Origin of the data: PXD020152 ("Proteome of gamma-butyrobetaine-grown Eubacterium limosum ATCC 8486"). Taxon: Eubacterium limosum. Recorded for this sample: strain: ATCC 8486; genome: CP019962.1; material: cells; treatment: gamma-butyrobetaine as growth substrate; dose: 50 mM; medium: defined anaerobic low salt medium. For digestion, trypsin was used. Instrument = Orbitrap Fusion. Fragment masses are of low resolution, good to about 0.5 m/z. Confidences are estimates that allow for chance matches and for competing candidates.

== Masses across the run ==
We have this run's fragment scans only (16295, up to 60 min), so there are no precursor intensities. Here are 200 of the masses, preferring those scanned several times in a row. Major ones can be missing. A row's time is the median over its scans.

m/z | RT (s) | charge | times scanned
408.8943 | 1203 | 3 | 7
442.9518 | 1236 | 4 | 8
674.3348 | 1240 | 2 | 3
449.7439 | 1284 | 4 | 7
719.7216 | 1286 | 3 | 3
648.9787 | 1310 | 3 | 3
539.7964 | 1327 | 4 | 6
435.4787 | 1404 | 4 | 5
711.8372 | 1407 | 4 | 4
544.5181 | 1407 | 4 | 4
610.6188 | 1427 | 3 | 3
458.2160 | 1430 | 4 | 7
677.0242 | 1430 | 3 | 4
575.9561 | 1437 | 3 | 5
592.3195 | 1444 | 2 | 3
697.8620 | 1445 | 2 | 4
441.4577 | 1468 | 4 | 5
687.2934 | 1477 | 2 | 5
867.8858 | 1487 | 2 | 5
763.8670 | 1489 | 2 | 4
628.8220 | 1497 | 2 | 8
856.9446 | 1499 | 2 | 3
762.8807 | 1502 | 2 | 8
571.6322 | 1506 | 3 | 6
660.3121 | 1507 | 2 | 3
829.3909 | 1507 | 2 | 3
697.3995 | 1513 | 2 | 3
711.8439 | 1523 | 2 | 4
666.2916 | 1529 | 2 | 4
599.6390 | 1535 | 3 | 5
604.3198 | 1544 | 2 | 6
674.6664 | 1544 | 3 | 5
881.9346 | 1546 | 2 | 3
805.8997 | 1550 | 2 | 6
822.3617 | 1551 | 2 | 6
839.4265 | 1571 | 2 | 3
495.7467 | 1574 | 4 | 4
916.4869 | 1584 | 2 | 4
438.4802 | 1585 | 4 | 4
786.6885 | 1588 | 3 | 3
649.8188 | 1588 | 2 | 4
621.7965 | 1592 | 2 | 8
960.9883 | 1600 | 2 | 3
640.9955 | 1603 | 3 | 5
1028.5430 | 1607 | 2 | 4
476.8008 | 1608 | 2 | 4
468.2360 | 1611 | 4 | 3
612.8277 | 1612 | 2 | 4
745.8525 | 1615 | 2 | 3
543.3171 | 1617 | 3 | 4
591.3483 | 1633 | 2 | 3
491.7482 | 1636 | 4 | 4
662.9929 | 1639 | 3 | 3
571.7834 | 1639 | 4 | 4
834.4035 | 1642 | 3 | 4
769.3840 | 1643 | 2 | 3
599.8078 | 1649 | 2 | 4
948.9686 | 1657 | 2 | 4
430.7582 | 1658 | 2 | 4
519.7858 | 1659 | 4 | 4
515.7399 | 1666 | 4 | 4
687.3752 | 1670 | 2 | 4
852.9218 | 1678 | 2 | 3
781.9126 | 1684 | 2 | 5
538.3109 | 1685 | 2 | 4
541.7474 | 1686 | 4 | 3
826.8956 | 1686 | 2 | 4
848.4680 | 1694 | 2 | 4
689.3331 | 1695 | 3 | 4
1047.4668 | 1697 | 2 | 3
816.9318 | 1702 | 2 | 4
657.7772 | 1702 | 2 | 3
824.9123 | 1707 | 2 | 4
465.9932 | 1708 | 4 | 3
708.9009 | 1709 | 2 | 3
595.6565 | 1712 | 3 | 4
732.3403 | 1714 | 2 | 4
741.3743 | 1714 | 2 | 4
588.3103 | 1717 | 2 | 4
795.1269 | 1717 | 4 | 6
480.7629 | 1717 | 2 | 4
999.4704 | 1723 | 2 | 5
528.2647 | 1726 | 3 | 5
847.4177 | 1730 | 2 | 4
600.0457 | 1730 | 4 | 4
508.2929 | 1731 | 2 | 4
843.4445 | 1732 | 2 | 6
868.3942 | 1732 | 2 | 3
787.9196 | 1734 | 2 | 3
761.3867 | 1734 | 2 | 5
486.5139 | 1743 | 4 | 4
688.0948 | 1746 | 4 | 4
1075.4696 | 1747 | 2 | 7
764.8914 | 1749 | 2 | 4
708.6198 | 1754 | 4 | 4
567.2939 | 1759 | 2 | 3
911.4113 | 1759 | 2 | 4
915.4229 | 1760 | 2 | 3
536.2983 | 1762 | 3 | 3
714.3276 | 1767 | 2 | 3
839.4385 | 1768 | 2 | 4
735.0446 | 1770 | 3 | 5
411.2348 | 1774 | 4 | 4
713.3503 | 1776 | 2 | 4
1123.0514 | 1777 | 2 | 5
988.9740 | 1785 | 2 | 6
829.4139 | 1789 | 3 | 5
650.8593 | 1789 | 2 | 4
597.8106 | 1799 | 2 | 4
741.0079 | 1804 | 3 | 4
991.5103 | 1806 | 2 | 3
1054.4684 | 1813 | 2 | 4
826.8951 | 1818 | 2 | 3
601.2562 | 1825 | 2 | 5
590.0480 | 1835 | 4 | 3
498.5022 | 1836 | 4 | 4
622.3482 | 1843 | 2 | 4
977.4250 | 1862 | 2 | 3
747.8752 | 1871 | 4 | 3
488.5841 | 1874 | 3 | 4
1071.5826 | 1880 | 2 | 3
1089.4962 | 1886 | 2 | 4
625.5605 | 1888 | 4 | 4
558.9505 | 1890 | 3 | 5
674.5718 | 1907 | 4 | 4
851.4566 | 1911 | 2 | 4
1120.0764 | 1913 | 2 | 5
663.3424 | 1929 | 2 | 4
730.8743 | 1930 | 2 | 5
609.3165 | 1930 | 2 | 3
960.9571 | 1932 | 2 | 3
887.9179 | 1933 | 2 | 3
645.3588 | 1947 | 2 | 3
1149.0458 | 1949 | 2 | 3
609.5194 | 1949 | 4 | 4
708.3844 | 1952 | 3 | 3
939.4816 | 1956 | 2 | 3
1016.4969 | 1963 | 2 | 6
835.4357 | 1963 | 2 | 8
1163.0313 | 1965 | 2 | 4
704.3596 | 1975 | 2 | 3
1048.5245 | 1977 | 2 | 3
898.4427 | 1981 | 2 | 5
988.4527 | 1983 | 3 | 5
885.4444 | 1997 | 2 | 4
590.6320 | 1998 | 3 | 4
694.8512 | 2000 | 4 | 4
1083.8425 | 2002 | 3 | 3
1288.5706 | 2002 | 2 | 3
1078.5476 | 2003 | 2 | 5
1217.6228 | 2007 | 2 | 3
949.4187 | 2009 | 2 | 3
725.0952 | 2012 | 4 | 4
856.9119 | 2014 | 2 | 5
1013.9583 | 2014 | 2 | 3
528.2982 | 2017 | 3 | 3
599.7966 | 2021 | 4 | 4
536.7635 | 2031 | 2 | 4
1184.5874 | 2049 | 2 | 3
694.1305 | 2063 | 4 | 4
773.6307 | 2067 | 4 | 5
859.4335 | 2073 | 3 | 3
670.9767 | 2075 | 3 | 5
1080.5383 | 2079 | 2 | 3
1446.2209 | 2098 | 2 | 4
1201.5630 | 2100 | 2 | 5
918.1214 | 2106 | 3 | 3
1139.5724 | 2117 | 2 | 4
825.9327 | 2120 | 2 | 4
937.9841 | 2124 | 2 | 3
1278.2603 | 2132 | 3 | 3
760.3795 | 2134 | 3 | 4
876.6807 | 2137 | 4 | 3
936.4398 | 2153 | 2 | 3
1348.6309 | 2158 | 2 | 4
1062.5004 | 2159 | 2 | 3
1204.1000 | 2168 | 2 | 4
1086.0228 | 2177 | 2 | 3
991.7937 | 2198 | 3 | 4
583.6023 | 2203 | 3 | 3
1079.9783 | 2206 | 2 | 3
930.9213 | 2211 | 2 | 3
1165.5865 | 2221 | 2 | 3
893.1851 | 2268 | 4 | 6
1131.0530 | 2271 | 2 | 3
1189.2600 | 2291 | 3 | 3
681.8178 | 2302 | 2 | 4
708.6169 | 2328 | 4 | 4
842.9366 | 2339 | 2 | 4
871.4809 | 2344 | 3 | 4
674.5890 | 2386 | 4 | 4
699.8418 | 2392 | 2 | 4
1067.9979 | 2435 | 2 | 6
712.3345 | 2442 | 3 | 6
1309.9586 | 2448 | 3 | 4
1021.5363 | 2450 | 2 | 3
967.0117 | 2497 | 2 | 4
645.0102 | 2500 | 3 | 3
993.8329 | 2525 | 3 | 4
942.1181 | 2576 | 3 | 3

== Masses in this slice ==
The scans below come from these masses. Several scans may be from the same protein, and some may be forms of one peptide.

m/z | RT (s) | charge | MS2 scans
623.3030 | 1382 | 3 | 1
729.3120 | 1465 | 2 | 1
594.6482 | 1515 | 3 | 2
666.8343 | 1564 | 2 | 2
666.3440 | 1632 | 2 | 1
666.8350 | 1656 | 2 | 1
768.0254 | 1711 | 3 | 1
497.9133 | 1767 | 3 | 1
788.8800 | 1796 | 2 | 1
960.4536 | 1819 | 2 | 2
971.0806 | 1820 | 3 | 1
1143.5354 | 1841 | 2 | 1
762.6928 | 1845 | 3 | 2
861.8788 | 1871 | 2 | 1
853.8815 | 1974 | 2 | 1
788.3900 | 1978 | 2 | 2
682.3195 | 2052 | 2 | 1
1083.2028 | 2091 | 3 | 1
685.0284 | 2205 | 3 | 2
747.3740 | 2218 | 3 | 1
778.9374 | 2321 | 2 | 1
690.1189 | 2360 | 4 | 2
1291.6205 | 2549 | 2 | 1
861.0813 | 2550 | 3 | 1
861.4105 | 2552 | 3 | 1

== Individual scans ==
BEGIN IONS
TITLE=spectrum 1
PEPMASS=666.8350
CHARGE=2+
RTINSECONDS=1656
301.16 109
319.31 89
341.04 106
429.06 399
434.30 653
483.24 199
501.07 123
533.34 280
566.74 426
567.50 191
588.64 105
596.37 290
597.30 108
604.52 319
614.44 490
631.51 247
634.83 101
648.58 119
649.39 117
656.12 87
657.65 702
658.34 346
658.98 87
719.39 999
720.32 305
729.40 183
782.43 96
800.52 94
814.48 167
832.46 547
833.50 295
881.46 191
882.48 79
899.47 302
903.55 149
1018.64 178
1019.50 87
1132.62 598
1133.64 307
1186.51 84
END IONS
Peptide candidates:
1) SINDALN[Deamidated]AVDATK (almost certain)
From: DUF1858 domain-containing protein (B2M23_14835, A0AAC9QW54)
Assigned peaks:
  719.39 y7
  657.65 parent-H2O^2
  434.30 y4
  1132.62 y11
  832.46 y8
  614.44 b6
  566.74 y11^2
  604.52 y6
  1133.64 y11 isotope
  720.32 y7 isotope
  899.47 b9
  833.50 y8 isotope
  596.37 b6-H2O
  533.34 y5
  483.24 b5-H2O
  881.46 b9-H2O
  729.40 b7
  1018.64 y10
  814.48 y8-H2O
  903.55 y9
  301.16 y3-H2O
  782.43 b8-H2O
  800.52 b8
  319.31 y3
  1019.50 y10 isotope
  1186.51 b12

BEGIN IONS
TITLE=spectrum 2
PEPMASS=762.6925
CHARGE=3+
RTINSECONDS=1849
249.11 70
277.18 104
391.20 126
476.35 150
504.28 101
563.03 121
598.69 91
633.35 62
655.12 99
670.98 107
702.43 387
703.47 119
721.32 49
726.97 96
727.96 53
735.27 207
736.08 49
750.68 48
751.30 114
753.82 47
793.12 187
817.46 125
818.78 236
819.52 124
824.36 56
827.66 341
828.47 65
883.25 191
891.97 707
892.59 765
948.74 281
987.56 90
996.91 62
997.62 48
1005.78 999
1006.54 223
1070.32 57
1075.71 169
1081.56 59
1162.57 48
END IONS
Peptide candidates:
1) FENIEQGC[Carbamidomethyl]LAHGIDPEAMVR (almost certain)
From: DUF1858 domain-containing protein (B2M23_14835, A0AAC9QW54)
Assigned peaks:
  1005.78 y18^2
  891.97 y16^2
  702.43 y6
  827.66 y15^2
  948.74 y17^2
  735.27 b13^2 or y13^2
  793.12 b14^2
  476.35 y4
  391.20 b3
  817.46 y7
  563.03 y10^2
  703.47 y6 isotope
  670.98 y18^3
  277.18 b2
  504.28 b4
  655.12 y12^2
  598.69 y11^2
  987.56 y9
  249.11 a2
  633.35 b5
  1070.32 y19^2
  1162.57 b10

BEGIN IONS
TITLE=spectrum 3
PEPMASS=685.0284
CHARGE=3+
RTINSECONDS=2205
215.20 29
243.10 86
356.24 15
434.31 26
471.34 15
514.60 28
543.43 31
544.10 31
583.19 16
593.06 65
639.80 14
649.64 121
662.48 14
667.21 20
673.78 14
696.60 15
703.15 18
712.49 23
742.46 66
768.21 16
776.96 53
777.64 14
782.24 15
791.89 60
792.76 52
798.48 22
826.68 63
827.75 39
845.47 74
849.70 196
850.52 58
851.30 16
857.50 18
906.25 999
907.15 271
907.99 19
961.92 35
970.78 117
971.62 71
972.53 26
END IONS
Peptide candidates:
1) IEIDVEVIDHDLLDSVTK (almost certain)
From: Phenylacetate-coenzyme A ligase (B2M23_18575, A0AAC9QWK8)
Assigned peaks:
  906.25 y16^2
  849.70 y15^2
  970.78 y17^2
  243.10 b2
  742.46 y13^2
  791.89 y14^2
  215.20 a2
  514.60 y9^2
  434.31 y4
  798.48 b7

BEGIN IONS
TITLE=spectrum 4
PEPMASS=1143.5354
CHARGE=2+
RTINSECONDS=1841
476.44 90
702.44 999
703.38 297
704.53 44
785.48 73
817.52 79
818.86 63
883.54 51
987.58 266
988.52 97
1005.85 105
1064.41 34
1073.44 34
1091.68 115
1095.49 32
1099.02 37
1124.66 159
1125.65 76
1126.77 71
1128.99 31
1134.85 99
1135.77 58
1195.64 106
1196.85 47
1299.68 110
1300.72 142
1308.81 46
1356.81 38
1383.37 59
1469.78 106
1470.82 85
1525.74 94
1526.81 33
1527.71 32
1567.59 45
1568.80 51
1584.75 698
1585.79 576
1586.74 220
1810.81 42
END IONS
The same neutral mass as scan 2, at another charge and at about the same time. The peaks in common include that scan's y4, y6, y7, y9 and y18^2.
Peptide candidates:
1) FENIEQGC[Carbamidomethyl]LAHGIDPEAMVR (almost certain)
From: DUF1858 domain-containing protein (B2M23_14835, A0AAC9QW54)
Assigned peaks:
  702.44 y6
  1584.75 b14
  1585.79 b14 isotope
  703.38 y6 isotope
  987.58 y9
  1124.66 y10
  1091.68 b9
  1299.68 b11
  1195.64 y11
  1469.78 b13
  1005.85 y18^2
  1134.85 parent-H2O^2
  988.52 y9 isotope
  1525.74 y14
  476.44 y4
  1470.82 b13 isotope
  817.52 y7
  1125.65 y10 isotope
  1308.81 y12
  1810.81 b16
  1356.81 b12
  1073.44 b9-H2O
  1526.81 y14 isotope

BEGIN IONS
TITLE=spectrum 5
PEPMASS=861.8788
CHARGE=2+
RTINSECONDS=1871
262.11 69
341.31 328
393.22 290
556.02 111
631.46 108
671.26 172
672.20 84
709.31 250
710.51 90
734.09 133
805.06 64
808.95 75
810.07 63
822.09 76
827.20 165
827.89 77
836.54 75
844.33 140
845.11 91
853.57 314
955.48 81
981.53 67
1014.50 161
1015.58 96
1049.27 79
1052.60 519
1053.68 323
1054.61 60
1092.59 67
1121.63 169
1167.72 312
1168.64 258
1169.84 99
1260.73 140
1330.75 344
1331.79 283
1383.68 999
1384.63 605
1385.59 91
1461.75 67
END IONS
Peptide candidates:
1) M[Oxidation]NMYDPFVYEQAAK (highly likely)
From: DUF1015 domain-containing protein (B2M23_00265, A0AAC9W1J9)
Assigned peaks:
  1052.60 y9
  1330.75 y11
  1053.68 y9 isotope
  1167.72 y10
  393.22 b3
  1331.79 y11 isotope
  1168.64 y10 isotope
  709.31 y6
  671.26 b5
  1014.50 b8
  1015.58 b8 isotope
  672.20 b5 isotope
  955.48 y8
  262.11 b2
  1461.75 y12

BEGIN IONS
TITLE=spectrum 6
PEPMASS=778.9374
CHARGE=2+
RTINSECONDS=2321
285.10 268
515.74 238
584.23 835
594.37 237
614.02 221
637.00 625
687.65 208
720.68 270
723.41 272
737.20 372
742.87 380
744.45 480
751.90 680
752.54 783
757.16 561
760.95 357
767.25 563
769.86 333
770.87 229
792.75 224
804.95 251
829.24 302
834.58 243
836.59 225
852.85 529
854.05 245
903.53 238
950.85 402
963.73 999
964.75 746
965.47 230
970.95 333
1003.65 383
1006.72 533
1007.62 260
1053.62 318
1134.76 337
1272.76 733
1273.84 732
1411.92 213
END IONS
Peptide candidates:
1) AAAAPIVEGLLQEFK (highly likely)
From: ABC transporter domain-containing protein (B2M23_13615, A0AAC9W430)
Assigned peaks:
  963.73 y8
  964.75 y8 isotope
  1272.76 y11
  1273.84 y11 isotope
  637.00 y11^2
  1006.72 b11
  1134.76 b12
  769.86 parent-H2O^2
  723.41 b8
  285.10 b4
  1007.62 b11 isotope
  834.58 y7
  594.37 b7

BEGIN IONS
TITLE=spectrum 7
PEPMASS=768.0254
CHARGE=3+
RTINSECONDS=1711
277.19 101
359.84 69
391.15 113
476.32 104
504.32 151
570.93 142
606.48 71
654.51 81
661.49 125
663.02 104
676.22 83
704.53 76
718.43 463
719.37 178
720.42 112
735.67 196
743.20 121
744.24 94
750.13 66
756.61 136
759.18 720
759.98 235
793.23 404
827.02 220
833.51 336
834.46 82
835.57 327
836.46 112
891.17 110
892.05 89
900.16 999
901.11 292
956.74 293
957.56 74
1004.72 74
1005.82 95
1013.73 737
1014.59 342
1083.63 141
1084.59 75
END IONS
Against scan 4, the neutral mass is about 16.00 Da heavier. Shifted by that mass, divided by the ion's charge: scan 4's y6 to 718.43, y7 to 833.51, y18^2 to 1013.73.
Peptide candidates:
1) FENIEQGC[Carbamidomethyl]LAHGIDPEAM[Oxidation]VR (almost certain)
From: DUF1858 domain-containing protein (B2M23_14835, A0AAC9QW54)
Assigned peaks:
  900.16 y16^2
  1013.73 y18^2
  718.43 y6
  793.23 b14^2
  833.51 y7
  835.57 y15^2
  956.74 y17^2
  735.67 b13^2
  719.37 y6 isotope
  504.32 b4
  570.93 y10^2
  743.20 y13^2
  391.15 b3
  891.17 y16-H2O^2
  476.32 a4
  663.02 y12^2
  277.19 b2
  676.22 y18^3
  834.46 y7 isotope
  1004.72 y18-H2O^2
  606.48 y11^2
  359.84 y6^2

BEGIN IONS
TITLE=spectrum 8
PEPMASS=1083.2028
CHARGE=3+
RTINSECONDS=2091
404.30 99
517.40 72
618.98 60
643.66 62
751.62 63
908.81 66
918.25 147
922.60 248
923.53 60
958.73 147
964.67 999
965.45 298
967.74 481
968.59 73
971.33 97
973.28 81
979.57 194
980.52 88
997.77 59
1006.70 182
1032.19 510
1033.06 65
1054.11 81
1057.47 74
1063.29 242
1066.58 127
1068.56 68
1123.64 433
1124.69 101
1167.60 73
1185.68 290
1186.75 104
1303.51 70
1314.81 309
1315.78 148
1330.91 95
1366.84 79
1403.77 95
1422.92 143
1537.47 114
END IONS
Peptide candidates:
1) ETLVLSGSGEVIEPDDDIAAIGSGGNYALSAAR (highly likely)
From: ATP-dependent protease subunit HslV (hslV, A0AAC9QXT6)
Assigned peaks:
  1032.19 y21^2
  967.74 y20^2
  1123.64 y12
  1314.81 b13
  1185.68 b12
  922.60 y9
  1063.29 b21^2
  979.57 y10
  1006.70 b20^2
  1315.78 b13 isotope
  958.73 y20-H2O^2
  1422.92 b29^2
  1066.58 y11
  1537.47 b32^2
  1186.75 b12 isotope
  1124.69 y12 isotope
  404.30 y4
  971.33 b19^2
  1330.91 b27^2
  980.52 y10 isotope
  1054.11 b21-H2O^2
  1167.60 b12-H2O
  517.40 y5
  1303.51 y27^2
  751.62 y7
  923.53 y9 isotope
  618.98 y13^2
  997.77 b20-H2O^2

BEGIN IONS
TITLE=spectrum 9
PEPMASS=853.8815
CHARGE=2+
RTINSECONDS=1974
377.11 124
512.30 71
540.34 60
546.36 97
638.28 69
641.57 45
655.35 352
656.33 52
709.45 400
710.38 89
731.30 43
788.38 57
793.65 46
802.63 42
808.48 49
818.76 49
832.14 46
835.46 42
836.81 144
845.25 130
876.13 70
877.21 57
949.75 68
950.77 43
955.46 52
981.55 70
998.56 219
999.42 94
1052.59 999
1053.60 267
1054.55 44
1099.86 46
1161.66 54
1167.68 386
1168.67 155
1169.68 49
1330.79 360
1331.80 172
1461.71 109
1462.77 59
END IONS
Relative to scan 5, the neutral mass is about 15.99 Da lighter. The peaks in common include that scan's y6, y8, y9, y10, y11 and y12. Shifted by that mass: that scan's b3 to 377.11, b5 to 655.35, b8 to 998.56.
Peptide candidates:
1) MNMYDPFVYEQAAK (almost certain)
From: DUF1015 domain-containing protein (B2M23_00265, A0AAC9W1J9)
Assigned peaks:
  1052.59 y9
  709.45 y6
  1167.68 y10
  1330.79 y11
  655.35 b5
  1053.60 y9 isotope
  998.56 b8
  1331.80 y11 isotope
  1168.67 y10 isotope
  845.25 parent-H2O^2
  377.11 b3
  1461.71 y12
  546.36 y5
  999.42 b8 isotope
  710.38 y6 isotope
  512.30 a4
  981.55 b8-NH3
  638.28 b5-NH3
  540.34 b4
  1462.77 y12 isotope
  788.38 y13^2
  1161.66 b9
  955.46 y8
  656.33 b5 isotope
  808.48 y7

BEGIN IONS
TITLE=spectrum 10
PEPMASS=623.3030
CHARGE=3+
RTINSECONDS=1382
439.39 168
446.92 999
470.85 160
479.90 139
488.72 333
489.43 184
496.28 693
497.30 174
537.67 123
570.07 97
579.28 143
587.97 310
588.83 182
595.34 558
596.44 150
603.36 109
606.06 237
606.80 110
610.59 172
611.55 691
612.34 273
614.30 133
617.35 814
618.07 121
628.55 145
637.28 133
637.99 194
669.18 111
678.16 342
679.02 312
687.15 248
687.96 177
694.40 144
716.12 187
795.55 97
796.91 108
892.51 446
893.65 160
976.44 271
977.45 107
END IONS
Peptide candidates:
1) YHASSGTTGNPTVVGYTR (highly likely)
From: Phenylacetate-coenzyme A ligase (B2M23_18575, A0AAC9QWK8)
Assigned peaks:
  446.92 y8^2
  617.35 parent-H2O^3
  496.28 y4
  595.34 y5
  892.51 y8
  488.72 b10^2
  587.97 b12^2
  976.44 b10
  687.15 b14^2
  497.30 y4 isotope
  439.39 y3
  893.65 y8 isotope
  596.44 y5 isotope
  694.40 y6
  479.90 b10-H2O^2
  637.28 b13^2
  603.36 b6
  796.91 b16^2
  977.45 b10 isotope
  795.55 y7

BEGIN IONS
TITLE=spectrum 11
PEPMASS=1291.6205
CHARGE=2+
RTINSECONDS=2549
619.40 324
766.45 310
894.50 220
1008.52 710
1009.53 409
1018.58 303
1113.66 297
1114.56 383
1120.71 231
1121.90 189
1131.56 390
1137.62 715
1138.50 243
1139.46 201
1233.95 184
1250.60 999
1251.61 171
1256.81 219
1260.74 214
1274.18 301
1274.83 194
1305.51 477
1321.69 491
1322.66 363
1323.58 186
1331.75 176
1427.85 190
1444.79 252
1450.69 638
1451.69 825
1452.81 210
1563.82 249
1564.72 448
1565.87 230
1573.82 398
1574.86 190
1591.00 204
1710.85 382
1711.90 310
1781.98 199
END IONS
Peptide candidates:
1) DLNGLTADAFIEALENQFDVEEK via the M+1 peak (almost certain)
From: DUF1015 domain-containing protein (B2M23_00265, A0AAC9W1J9)
Assigned peaks:
  1250.60 y10
  1137.62 y9
  1008.52 y8
  1450.69 y12
  1321.69 y11
  1009.53 y8 isotope
  1573.82 b15
  1131.56 b11
  1114.56 b11-NH3
  1710.85 y14
  1322.66 y11 isotope
  619.40 y5
  766.45 y6
  1711.90 y14 isotope
  1018.58 b10
  1113.66 b11-H2O
  1444.79 b14
  1563.82 y13
  1138.50 y9 isotope
  894.50 y7
  1260.74 b12
  1781.98 y15
  1427.85 b14-NH3
  1574.86 b15 isotope
  1233.95 y22^2
  1331.75 b13
  1251.61 y10 isotope

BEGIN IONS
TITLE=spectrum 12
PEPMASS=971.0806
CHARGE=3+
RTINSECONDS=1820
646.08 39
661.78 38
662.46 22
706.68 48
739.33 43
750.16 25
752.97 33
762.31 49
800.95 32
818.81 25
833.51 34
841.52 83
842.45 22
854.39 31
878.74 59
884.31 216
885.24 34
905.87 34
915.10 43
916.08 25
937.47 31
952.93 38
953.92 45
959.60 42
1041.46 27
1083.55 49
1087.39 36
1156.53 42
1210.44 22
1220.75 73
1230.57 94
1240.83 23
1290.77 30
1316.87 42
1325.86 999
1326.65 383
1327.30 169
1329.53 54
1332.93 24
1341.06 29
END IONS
Peptide candidates:
1) TC[Carbamidomethyl]PIEDDMQNHQIVFNDDGTFSDGR (highly likely)
From: Lipoprotein (PTZ04_01915, A0ABT5UJD4)
Assigned peaks:
  1325.86 y23^2
  884.31 y23^3
  1230.57 y11
  841.52 b14^2
  1220.75 y21^2
  1329.53 y12
  1083.55 y10
  915.10 b15^2
  739.33 y7

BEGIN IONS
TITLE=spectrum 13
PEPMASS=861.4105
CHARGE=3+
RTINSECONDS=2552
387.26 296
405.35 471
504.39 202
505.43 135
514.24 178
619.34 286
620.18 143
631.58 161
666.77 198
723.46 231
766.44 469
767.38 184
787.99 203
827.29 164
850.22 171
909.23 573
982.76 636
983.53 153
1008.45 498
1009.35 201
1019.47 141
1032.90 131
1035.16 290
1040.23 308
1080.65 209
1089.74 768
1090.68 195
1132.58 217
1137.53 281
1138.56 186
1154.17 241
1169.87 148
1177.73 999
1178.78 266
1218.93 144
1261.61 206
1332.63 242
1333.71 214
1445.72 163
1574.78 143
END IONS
Peptide candidates:
1) DLN[Deamidated]GLTADAFIEALENQFDVEEK (highly likely)
From: DUF1015 domain-containing protein (B2M23_00265, A0AAC9W1J9)
Assigned peaks:
  1177.73 y21^2
  1089.74 b20^2
  982.76 b18^2
  909.23 b17^2
  1008.45 y8
  405.35 y3
  766.44 y6
  1040.23 b19^2
  387.26 y3-H2O
  1035.16 y18^2
  619.34 y5
  1137.53 y9
  1332.63 b13
  1154.17 b21^2
  723.46 b14^2
  1132.58 b11
  1333.71 b13 isotope
  1080.65 b20-H2O^2
  1261.61 b12
  787.99 b15^2
  504.39 y4
  1009.35 y8 isotope
  666.77 b13^2
  1138.56 y9 isotope
  767.38 y6 isotope
  514.24 b5
  1445.72 b14
  631.58 b12^2
  1218.93 b22^2
  1574.78 b15
  620.18 y5 isotope
  1019.47 b10

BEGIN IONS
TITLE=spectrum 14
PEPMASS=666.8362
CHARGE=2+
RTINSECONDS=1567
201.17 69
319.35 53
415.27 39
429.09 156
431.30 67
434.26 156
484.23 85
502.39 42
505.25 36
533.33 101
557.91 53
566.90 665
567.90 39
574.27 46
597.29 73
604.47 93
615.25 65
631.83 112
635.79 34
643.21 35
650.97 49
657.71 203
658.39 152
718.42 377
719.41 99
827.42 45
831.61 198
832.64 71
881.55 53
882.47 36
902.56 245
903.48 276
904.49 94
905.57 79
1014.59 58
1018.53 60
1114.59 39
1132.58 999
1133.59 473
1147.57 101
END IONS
The same precursor as scan 1. A modification may sit on another residue here, which would move the fragments between the two sites. The peaks in common include that scan's y3, y4, y5, y6, y11 and y11^2.
Peptide candidates:
1) SIN[Deamidated]DALNAVDATK (more likely than not)
From: DUF1858 domain-containing protein (B2M23_14835, A0AAC9QW54), if the peptide is right
Assigned peaks:
  1132.58 y11
  566.90 y11^2
  1133.59 y11 isotope
  718.42 y7
  902.56 y9
  657.71 parent-H2O^2
  831.61 y8
  434.26 y4
  533.33 y5
  719.41 y7 isotope
  604.47 y6
  484.23 b5-H2O
  597.29 b6-H2O
  832.64 y8 isotope
  201.17 b2
  431.30 b4
  615.25 b6
  1014.59 b10
  881.55 b9-H2O
  319.35 y3
  557.91 y11-H2O^2
  502.39 b5
  1114.59 y11-H2O

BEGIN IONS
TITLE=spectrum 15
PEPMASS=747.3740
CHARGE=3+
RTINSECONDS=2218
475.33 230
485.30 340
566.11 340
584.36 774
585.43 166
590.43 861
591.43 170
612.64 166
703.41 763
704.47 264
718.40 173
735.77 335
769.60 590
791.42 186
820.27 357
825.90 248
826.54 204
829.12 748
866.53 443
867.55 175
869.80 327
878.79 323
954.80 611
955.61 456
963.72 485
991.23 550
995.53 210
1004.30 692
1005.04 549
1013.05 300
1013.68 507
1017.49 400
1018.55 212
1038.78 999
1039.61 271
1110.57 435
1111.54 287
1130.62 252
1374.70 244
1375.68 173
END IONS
Peptide candidates:
1) SQVGLVTC[Carbamidomethyl]TAIDEYLDNTIK (almost certain)
From: DUF1015 domain-containing protein (B2M23_00265, A0AAC9W1J9)
Assigned peaks:
  590.43 y5
  584.36 b6
  703.41 y6
  829.12 y14^2
  769.60 b14^2
  991.23 b18^2
  963.72 y17^2
  866.53 y7
  1110.57 y9
  1017.49 b10
  566.11 b11^2
  485.30 b5
  878.79 y15^2
  1013.05 y18^2
  1111.54 y9 isotope
  704.47 y6 isotope
  1130.62 b11
  825.90 b15^2
  1374.70 b13
  475.33 y4
  1018.55 b10 isotope
  995.53 y8
  867.55 y7 isotope
  1375.68 b13 isotope
  591.43 y5 isotope
  585.43 b6 isotope
  612.64 y10^2

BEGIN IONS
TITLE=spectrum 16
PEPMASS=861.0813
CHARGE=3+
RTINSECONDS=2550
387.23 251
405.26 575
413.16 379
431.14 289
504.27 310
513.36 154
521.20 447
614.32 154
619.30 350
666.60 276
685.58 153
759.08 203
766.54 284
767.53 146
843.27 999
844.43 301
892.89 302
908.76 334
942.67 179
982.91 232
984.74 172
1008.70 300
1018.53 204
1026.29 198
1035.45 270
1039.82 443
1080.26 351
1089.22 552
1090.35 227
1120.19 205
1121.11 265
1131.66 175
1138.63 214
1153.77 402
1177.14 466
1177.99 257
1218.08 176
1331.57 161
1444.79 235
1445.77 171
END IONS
Relative to scan 13, this peptide measures about 0.99 Da lighter. Shared peaks include scan 13's b19^2, b21^2, y3, y4, y5, y6, y8 and y18^2.
Peptide candidates:
1) DLNGLTADAFIEALENQFDVEEK (almost certain)
From: DUF1015 domain-containing protein (B2M23_00265, A0AAC9W1J9)
Assigned peaks:
  405.26 y3
  1089.22 b20^2
  1177.14 y21^2
  1039.82 b19^2
  1153.77 b21^2
  1080.26 b20-H2O^2
  619.30 y5
  908.76 b17^2
  504.27 y4
  1008.70 y8
  766.54 y6
  666.60 b13^2
  1035.45 y18^2
  387.23 y3-H2O
  1444.79 b14
  1120.19 y20^2
  1018.53 b10
  1218.08 b22^2
  1131.66 b11
  984.74 y17^2
  1445.77 b14 isotope
  1331.57 b13
  513.36 b5
  614.32 b6
  767.53 y6 isotope

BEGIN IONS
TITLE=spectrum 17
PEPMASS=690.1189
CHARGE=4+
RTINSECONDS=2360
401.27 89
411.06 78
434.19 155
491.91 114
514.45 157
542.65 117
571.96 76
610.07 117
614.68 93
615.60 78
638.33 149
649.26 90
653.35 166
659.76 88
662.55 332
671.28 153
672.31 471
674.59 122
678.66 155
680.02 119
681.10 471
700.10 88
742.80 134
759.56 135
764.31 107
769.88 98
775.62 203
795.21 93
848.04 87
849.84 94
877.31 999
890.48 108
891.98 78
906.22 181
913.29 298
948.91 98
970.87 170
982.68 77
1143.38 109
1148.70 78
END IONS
Relative to scan 3, the neutral mass is about 704.38 Da heavier. The peaks in common include that scan's y4, y9^2, y13^2, y15^2, y16^2 and y17^2.
Peptide candidates:
1) KGYLDKIEIDVEVIDHDLLDSVTK (almost certain)
From: Phenylacetate-coenzyme A ligase (B2M23_18575, A0AAC9QWK8)
Assigned peaks:
  877.31 y23^3
  662.55 y6
  775.62 y7 or b20^3
  906.22 y16^2
  970.87 y17^2
  514.45 y9^2
  434.19 y4
  742.80 y13^2
  890.48 y8
  849.84 y15^2
  1148.70 y20^2

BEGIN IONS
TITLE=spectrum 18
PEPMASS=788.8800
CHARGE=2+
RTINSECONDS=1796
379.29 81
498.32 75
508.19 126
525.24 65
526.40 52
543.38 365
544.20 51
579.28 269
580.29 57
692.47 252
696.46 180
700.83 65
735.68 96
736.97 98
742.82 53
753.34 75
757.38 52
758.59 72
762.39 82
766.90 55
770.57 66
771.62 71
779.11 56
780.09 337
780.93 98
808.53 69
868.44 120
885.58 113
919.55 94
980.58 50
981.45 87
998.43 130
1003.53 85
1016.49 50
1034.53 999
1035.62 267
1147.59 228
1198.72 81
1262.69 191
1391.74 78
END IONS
Peptide candidates:
1) GQEDIN[Deamidated]NIIAETMK (highly likely)
From: DUF1015 domain-containing protein (B2M23_00265, A0AAC9W1J9)
Assigned peaks:
  1034.53 y9
  543.38 b5
  780.09 parent-H2O^2
  579.28 y5
  1035.62 y9 isotope
  692.47 y6
  1147.59 y10
  1262.69 y11
  696.46 y12^2
  998.43 b9
  508.19 y4
  868.44 b8-NH3
  885.58 b8
  919.55 y8
  981.45 b9-NH3
  1198.72 b11
  379.29 y3
  1391.74 y12
  525.24 b5-H2O
  580.29 y5 isotope
  544.20 b5 isotope
  980.58 b9-H2O
  1016.49 y9-H2O

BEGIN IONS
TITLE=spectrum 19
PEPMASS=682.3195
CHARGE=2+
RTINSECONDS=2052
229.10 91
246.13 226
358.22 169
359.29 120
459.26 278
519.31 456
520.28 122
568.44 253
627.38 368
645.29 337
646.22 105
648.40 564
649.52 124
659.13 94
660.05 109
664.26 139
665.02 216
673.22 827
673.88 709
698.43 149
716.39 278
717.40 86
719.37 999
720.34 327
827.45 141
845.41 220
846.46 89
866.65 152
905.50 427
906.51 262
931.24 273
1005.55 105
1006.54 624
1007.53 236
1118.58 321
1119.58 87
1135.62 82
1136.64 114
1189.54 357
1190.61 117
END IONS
Peptide candidates:
1) DLETWAEC[Carbamidomethyl]IAR (almost certain)
From: Phenylacetate-coenzyme A ligase (B2M23_18575, A0AAC9QWK8)
Assigned peaks:
  719.37 y6
  673.22 parent-H2O^2
  1006.54 y8
  648.40 y5
  519.31 y4
  905.50 y7
  627.38 b5-H2O
  1189.54 b10
  645.29 b5
  720.34 y6 isotope
  1118.58 b9
  459.26 b4
  716.39 b6
  906.51 y7 isotope
  568.44 y9^2
  1007.53 y8 isotope
  246.13 y2
  845.41 b7
  358.22 b3
  698.43 b6-H2O
  827.45 b7-H2O
  649.52 y5 isotope
  520.28 y4 isotope
  359.29 y3
  1190.61 b10 isotope
  1005.55 b8
  646.22 b5 isotope
  229.10 b2
  846.46 b7 isotope
  1119.58 b9 isotope
  717.40 b6 isotope
  1135.62 y9

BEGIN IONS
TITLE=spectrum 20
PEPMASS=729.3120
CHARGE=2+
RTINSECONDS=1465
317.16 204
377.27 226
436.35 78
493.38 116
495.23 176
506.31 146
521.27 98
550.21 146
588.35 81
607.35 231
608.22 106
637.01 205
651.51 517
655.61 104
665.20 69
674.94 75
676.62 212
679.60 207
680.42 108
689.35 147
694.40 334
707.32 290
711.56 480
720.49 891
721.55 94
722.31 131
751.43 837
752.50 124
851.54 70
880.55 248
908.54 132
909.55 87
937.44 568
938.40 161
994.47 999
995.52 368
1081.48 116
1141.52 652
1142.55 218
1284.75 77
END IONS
Peptide candidates:
1) VGC[Carbamidomethyl]FGGEGSTEAMR (almost certain)
From: Phenylacetate-coenzyme A ligase (B2M23_18575, A0AAC9QWK8)
Assigned peaks:
  994.47 y10
  720.49 parent-H2O^2
  751.43 y7
  1141.52 y11
  937.44 y9
  651.51 y12^2
  995.52 y10 isotope
  694.40 y6
  707.32 b7
  880.55 y8
  607.35 y5
  377.27 y3
  1142.55 y11 isotope
  317.16 b3
  938.40 y9 isotope
  689.35 b7-H2O
  506.31 y4
  550.21 a6
  752.50 y7 isotope
  1081.48 b11
  608.22 y5 isotope
  521.27 b5
  436.35 a4
  1284.75 y12-NH3
  851.54 b9

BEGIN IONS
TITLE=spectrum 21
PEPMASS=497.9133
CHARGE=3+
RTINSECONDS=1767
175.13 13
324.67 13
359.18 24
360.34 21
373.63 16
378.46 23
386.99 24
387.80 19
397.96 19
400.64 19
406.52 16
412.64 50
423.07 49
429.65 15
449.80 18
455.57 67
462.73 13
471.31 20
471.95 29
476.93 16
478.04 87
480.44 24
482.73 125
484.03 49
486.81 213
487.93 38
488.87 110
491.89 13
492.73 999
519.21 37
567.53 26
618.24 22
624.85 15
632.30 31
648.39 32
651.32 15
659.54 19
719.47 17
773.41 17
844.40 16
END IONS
Against scan 19, the neutral mass is about 128.09 Da heavier. Shared peaks include scan 19's y3, y4 and y5.
Peptide candidates:
1) KDLETWAEC[Carbamidomethyl]IAR (almost certain)
From: Phenylacetate-coenzyme A ligase (B2M23_18575, A0AAC9QWK8)
Assigned peaks:
  492.73 parent-NH3^3
  486.81 b8^2
  478.04 b8-H2O^2
  519.21 y4
  648.39 y5
  567.53 b9^2
  359.18 y3

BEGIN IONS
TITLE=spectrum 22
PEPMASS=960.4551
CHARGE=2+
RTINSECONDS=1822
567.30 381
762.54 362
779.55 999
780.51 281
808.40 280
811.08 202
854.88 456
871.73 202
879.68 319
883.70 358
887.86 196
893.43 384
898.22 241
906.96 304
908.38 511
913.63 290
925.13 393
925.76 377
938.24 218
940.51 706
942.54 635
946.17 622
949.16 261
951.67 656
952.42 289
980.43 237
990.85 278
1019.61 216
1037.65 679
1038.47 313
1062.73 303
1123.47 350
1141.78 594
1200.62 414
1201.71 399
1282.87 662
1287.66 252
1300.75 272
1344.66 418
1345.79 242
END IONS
Peptide candidates:
1) VLSFEGSYGSNPDSGYLK (almost certain)
From: Lipoprotein (PTZ04_01915, A0ABT5UJD4)
Assigned peaks:
  779.55 y7
  940.51 b9
  1037.65 y10
  951.67 parent-H2O^2
  1141.78 b11
  1344.66 y13
  1200.62 y11
  893.43 y8
  567.30 y5
  883.70 b8
  1038.47 y10 isotope
  952.42 parent-NH3^2
  780.51 y7 isotope
  1287.66 y12
  1345.79 y13 isotope
  980.43 y9
  1019.61 y10-H2O
  811.08 y15^2

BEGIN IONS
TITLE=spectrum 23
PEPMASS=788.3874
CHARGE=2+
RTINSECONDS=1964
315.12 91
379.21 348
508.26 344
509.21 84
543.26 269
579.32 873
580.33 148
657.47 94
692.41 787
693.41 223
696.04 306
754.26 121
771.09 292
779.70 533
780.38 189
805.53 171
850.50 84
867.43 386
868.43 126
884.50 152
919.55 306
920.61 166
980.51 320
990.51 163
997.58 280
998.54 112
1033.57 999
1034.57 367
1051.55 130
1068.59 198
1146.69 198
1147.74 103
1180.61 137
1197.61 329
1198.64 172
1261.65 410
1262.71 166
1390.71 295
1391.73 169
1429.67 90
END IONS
Compared with scan 18, the neutral mass is about 0.99 Da lighter. Recurring here: that scan's b5, y3, y4, y5, y6, y8 and y12^2.
Peptide candidates:
1) GQEDINNIIAETMK (almost certain)
From: DUF1015 domain-containing protein (B2M23_00265, A0AAC9W1J9)
Assigned peaks:
  1033.57 y9
  579.32 y5
  692.41 y6
  779.70 parent-H2O^2
  1261.65 y11
  867.43 b8-NH3
  1034.57 y9 isotope
  379.21 y3
  508.26 y4
  1197.61 b11
  980.51 b9-NH3
  696.04 y12^2
  919.55 y8
  1390.71 y12
  997.58 b9
  543.26 b5
  693.41 y6 isotope
  1146.69 y10
  1068.59 b10
  1198.64 b11 isotope
  805.53 y7
  1391.73 y12 isotope
  920.61 y8 isotope
  1262.71 y11 isotope
  884.50 b8
  580.33 y5 isotope
  1180.61 b11-NH3
  1051.55 b10-NH3
  868.43 b8-NH3 isotope
  754.26 b7-NH3
  998.54 b9 isotope
  1147.74 y10 isotope
  657.47 b6
  315.12 b3
  1429.67 b13
  509.21 y4 isotope

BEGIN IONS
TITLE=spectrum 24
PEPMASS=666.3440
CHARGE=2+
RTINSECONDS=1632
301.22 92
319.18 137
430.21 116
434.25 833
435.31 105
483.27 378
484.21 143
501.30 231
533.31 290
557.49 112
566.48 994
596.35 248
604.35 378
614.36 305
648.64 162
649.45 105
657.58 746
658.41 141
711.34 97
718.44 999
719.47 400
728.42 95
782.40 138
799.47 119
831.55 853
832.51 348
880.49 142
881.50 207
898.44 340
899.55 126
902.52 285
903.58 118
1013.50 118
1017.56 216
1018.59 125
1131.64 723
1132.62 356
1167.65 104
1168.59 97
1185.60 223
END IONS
Compared with scan 1, the neutral mass is about 0.98 Da lighter. Shared peaks include that scan's b6, y3, y4, y5, y6 and y11^2.
Peptide candidates:
1) SINDALNAVDATK (almost certain)
From: DUF1858 domain-containing protein (B2M23_14835, A0AAC9QW54)
Assigned peaks:
  718.44 y7
  566.48 y11^2
  831.55 y8
  434.25 y4
  657.58 parent-H2O^2
  1131.64 y11
  719.47 y7 isotope
  483.27 b5-H2O
  604.35 y6
  1132.62 y11 isotope
  832.51 y8 isotope
  898.44 b9
  614.36 b6
  533.31 y5
  902.52 y9
  596.35 b6-H2O
  501.30 b5
  1185.60 b12
  1017.56 y10
  881.50 b9-NH3
  880.49 b9-H2O
  782.40 b8-NH3
  319.18 y3
  899.55 b9 isotope
  1018.59 y10 isotope
  799.47 b8
  903.58 y9 isotope
  1013.50 b10
  430.21 b4
  557.49 y11-H2O^2
  435.31 y4 isotope
  1167.65 b12-H2O
  711.34 b7-NH3
  728.42 b7
  301.22 y3-H2O

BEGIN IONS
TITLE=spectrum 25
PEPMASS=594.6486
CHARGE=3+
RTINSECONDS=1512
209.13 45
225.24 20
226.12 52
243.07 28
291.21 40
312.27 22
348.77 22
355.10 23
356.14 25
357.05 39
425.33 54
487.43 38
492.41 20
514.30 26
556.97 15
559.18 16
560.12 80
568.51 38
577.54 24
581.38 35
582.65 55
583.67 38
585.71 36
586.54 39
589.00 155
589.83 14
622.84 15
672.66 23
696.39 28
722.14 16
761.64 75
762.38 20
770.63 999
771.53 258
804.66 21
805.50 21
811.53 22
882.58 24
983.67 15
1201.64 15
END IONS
Peptide candidates:
1) NKPVVNFTADDGVIHR (almost certain)
From: DUF1015 domain-containing protein (B2M23_00265, A0AAC9W1J9)
Assigned peaks:
  770.63 y14^2
  589.00 parent-H2O^3
  425.33 y3
  226.12 b2-NH3
  291.21 y5^2
  581.38 y5
  696.39 y6
  243.07 b2
  672.66 y12^2
  348.77 y6^2
  811.53 y7
  804.66 b15^2
  225.24 b2-H2O
  1201.64 b11

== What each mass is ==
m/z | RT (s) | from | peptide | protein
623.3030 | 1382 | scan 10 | YHASSGTTGNPTVVGYTR | Phenylacetate-coenzyme A ligase (A0AAC9QWK8)
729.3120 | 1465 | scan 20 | VGC[Carbamidomethyl]FGGEGSTEAMR | Phenylacetate-coenzyme A ligase (A0AAC9QWK8)
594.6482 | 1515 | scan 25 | NKPVVNFTADDGVIHR | DUF1015 domain-containing protein (A0AAC9W1J9)
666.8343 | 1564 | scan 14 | SIN[Deamidated]DALNAVDATK (uncertain) | DUF1858 domain-containing protein (A0AAC9QW54), if the peptide is right
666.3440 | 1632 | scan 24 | SINDALNAVDATK | DUF1858 domain-containing protein (A0AAC9QW54)
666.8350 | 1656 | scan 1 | SINDALN[Deamidated]AVDATK | DUF1858 domain-containing protein (A0AAC9QW54)
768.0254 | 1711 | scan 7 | FENIEQGC[Carbamidomethyl]LAHGIDPEAM[Oxidation]VR | DUF1858 domain-containing protein (A0AAC9QW54)
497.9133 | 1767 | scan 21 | KDLETWAEC[Carbamidomethyl]IAR | Phenylacetate-coenzyme A ligase (A0AAC9QWK8)
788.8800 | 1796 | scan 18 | GQEDIN[Deamidated]NIIAETMK | DUF1015 domain-containing protein (A0AAC9W1J9)
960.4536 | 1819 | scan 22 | VLSFEGSYGSNPDSGYLK | Lipoprotein (A0ABT5UJD4)
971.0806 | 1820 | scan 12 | TC[Carbamidomethyl]PIEDDMQNHQIVFNDDGTFSDGR | Lipoprotein (A0ABT5UJD4)
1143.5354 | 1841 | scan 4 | FENIEQGC[Carbamidomethyl]LAHGIDPEAMVR | DUF1858 domain-containing protein (A0AAC9QW54)
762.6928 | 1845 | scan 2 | FENIEQGC[Carbamidomethyl]LAHGIDPEAMVR | DUF1858 domain-containing protein (A0AAC9QW54)
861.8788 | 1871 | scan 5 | M[Oxidation]NMYDPFVYEQAAK | DUF1015 domain-containing protein (A0AAC9W1J9)
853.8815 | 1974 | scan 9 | MNMYDPFVYEQAAK | DUF1015 domain-containing protein (A0AAC9W1J9)
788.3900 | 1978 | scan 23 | GQEDINNIIAETMK | DUF1015 domain-containing protein (A0AAC9W1J9)
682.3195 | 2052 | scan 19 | DLETWAEC[Carbamidomethyl]IAR | Phenylacetate-coenzyme A ligase (A0AAC9QWK8)
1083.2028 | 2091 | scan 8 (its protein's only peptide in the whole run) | ETLVLSGSGEVIEPDDDIAAIGSGGNYALSAAR | hslV (rests on one peptide)
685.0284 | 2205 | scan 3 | IEIDVEVIDHDLLDSVTK | Phenylacetate-coenzyme A ligase (A0AAC9QWK8)
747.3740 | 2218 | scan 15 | SQVGLVTC[Carbamidomethyl]TAIDEYLDNTIK | DUF1015 domain-containing protein (A0AAC9W1J9)
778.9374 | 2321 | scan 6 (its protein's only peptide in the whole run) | AAAAPIVEGLLQEFK | ABC transporter domain-containing protein (A0AAC9W430) (rests on one peptide)
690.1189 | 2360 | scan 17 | KGYLDKIEIDVEVIDHDLLDSVTK | Phenylacetate-coenzyme A ligase (A0AAC9QWK8)
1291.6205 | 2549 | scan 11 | DLNGLTADAFIEALENQFDVEEK via the M+1 peak | DUF1015 domain-containing protein (A0AAC9W1J9)
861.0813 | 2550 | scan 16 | DLNGLTADAFIEALENQFDVEEK | DUF1015 domain-containing protein (A0AAC9W1J9)
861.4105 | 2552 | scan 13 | DLN[Deamidated]GLTADAFIEALENQFDVEEK | DUF1015 domain-containing protein (A0AAC9W1J9)

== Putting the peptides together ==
- Scans 1, 2, 4, 7 and 24: 2 peptides of DUF1858 domain-containing protein (B2M23_14835, A0AAC9QW54). These scans cover residues 39-71 of its 71 residues. Scan 14 may belong here too.
- Scans 3, 10, 17, 19, 20 and 21: 6 peptides of Phenylacetate-coenzyme A ligase (B2M23_18575, A0AAC9QWK8). These scans cover residues 86-115, 206-219 and 363-386 of its 433 residues.
- Scans 5, 9, 11, 13, 15, 16, 18, 23 and 25: 5 peptides of DUF1015 domain-containing protein (B2M23_00265, A0AAC9W1J9). These scans cover residues 58-71, 101-120, 153-182 and 261-283 of its 413 residues.
- Scans 12 and 22: 2 peptides of Lipoprotein (PTZ04_01915, A0ABT5UJD4). These scans cover residues 38-62 and 72-89 of its 185 residues.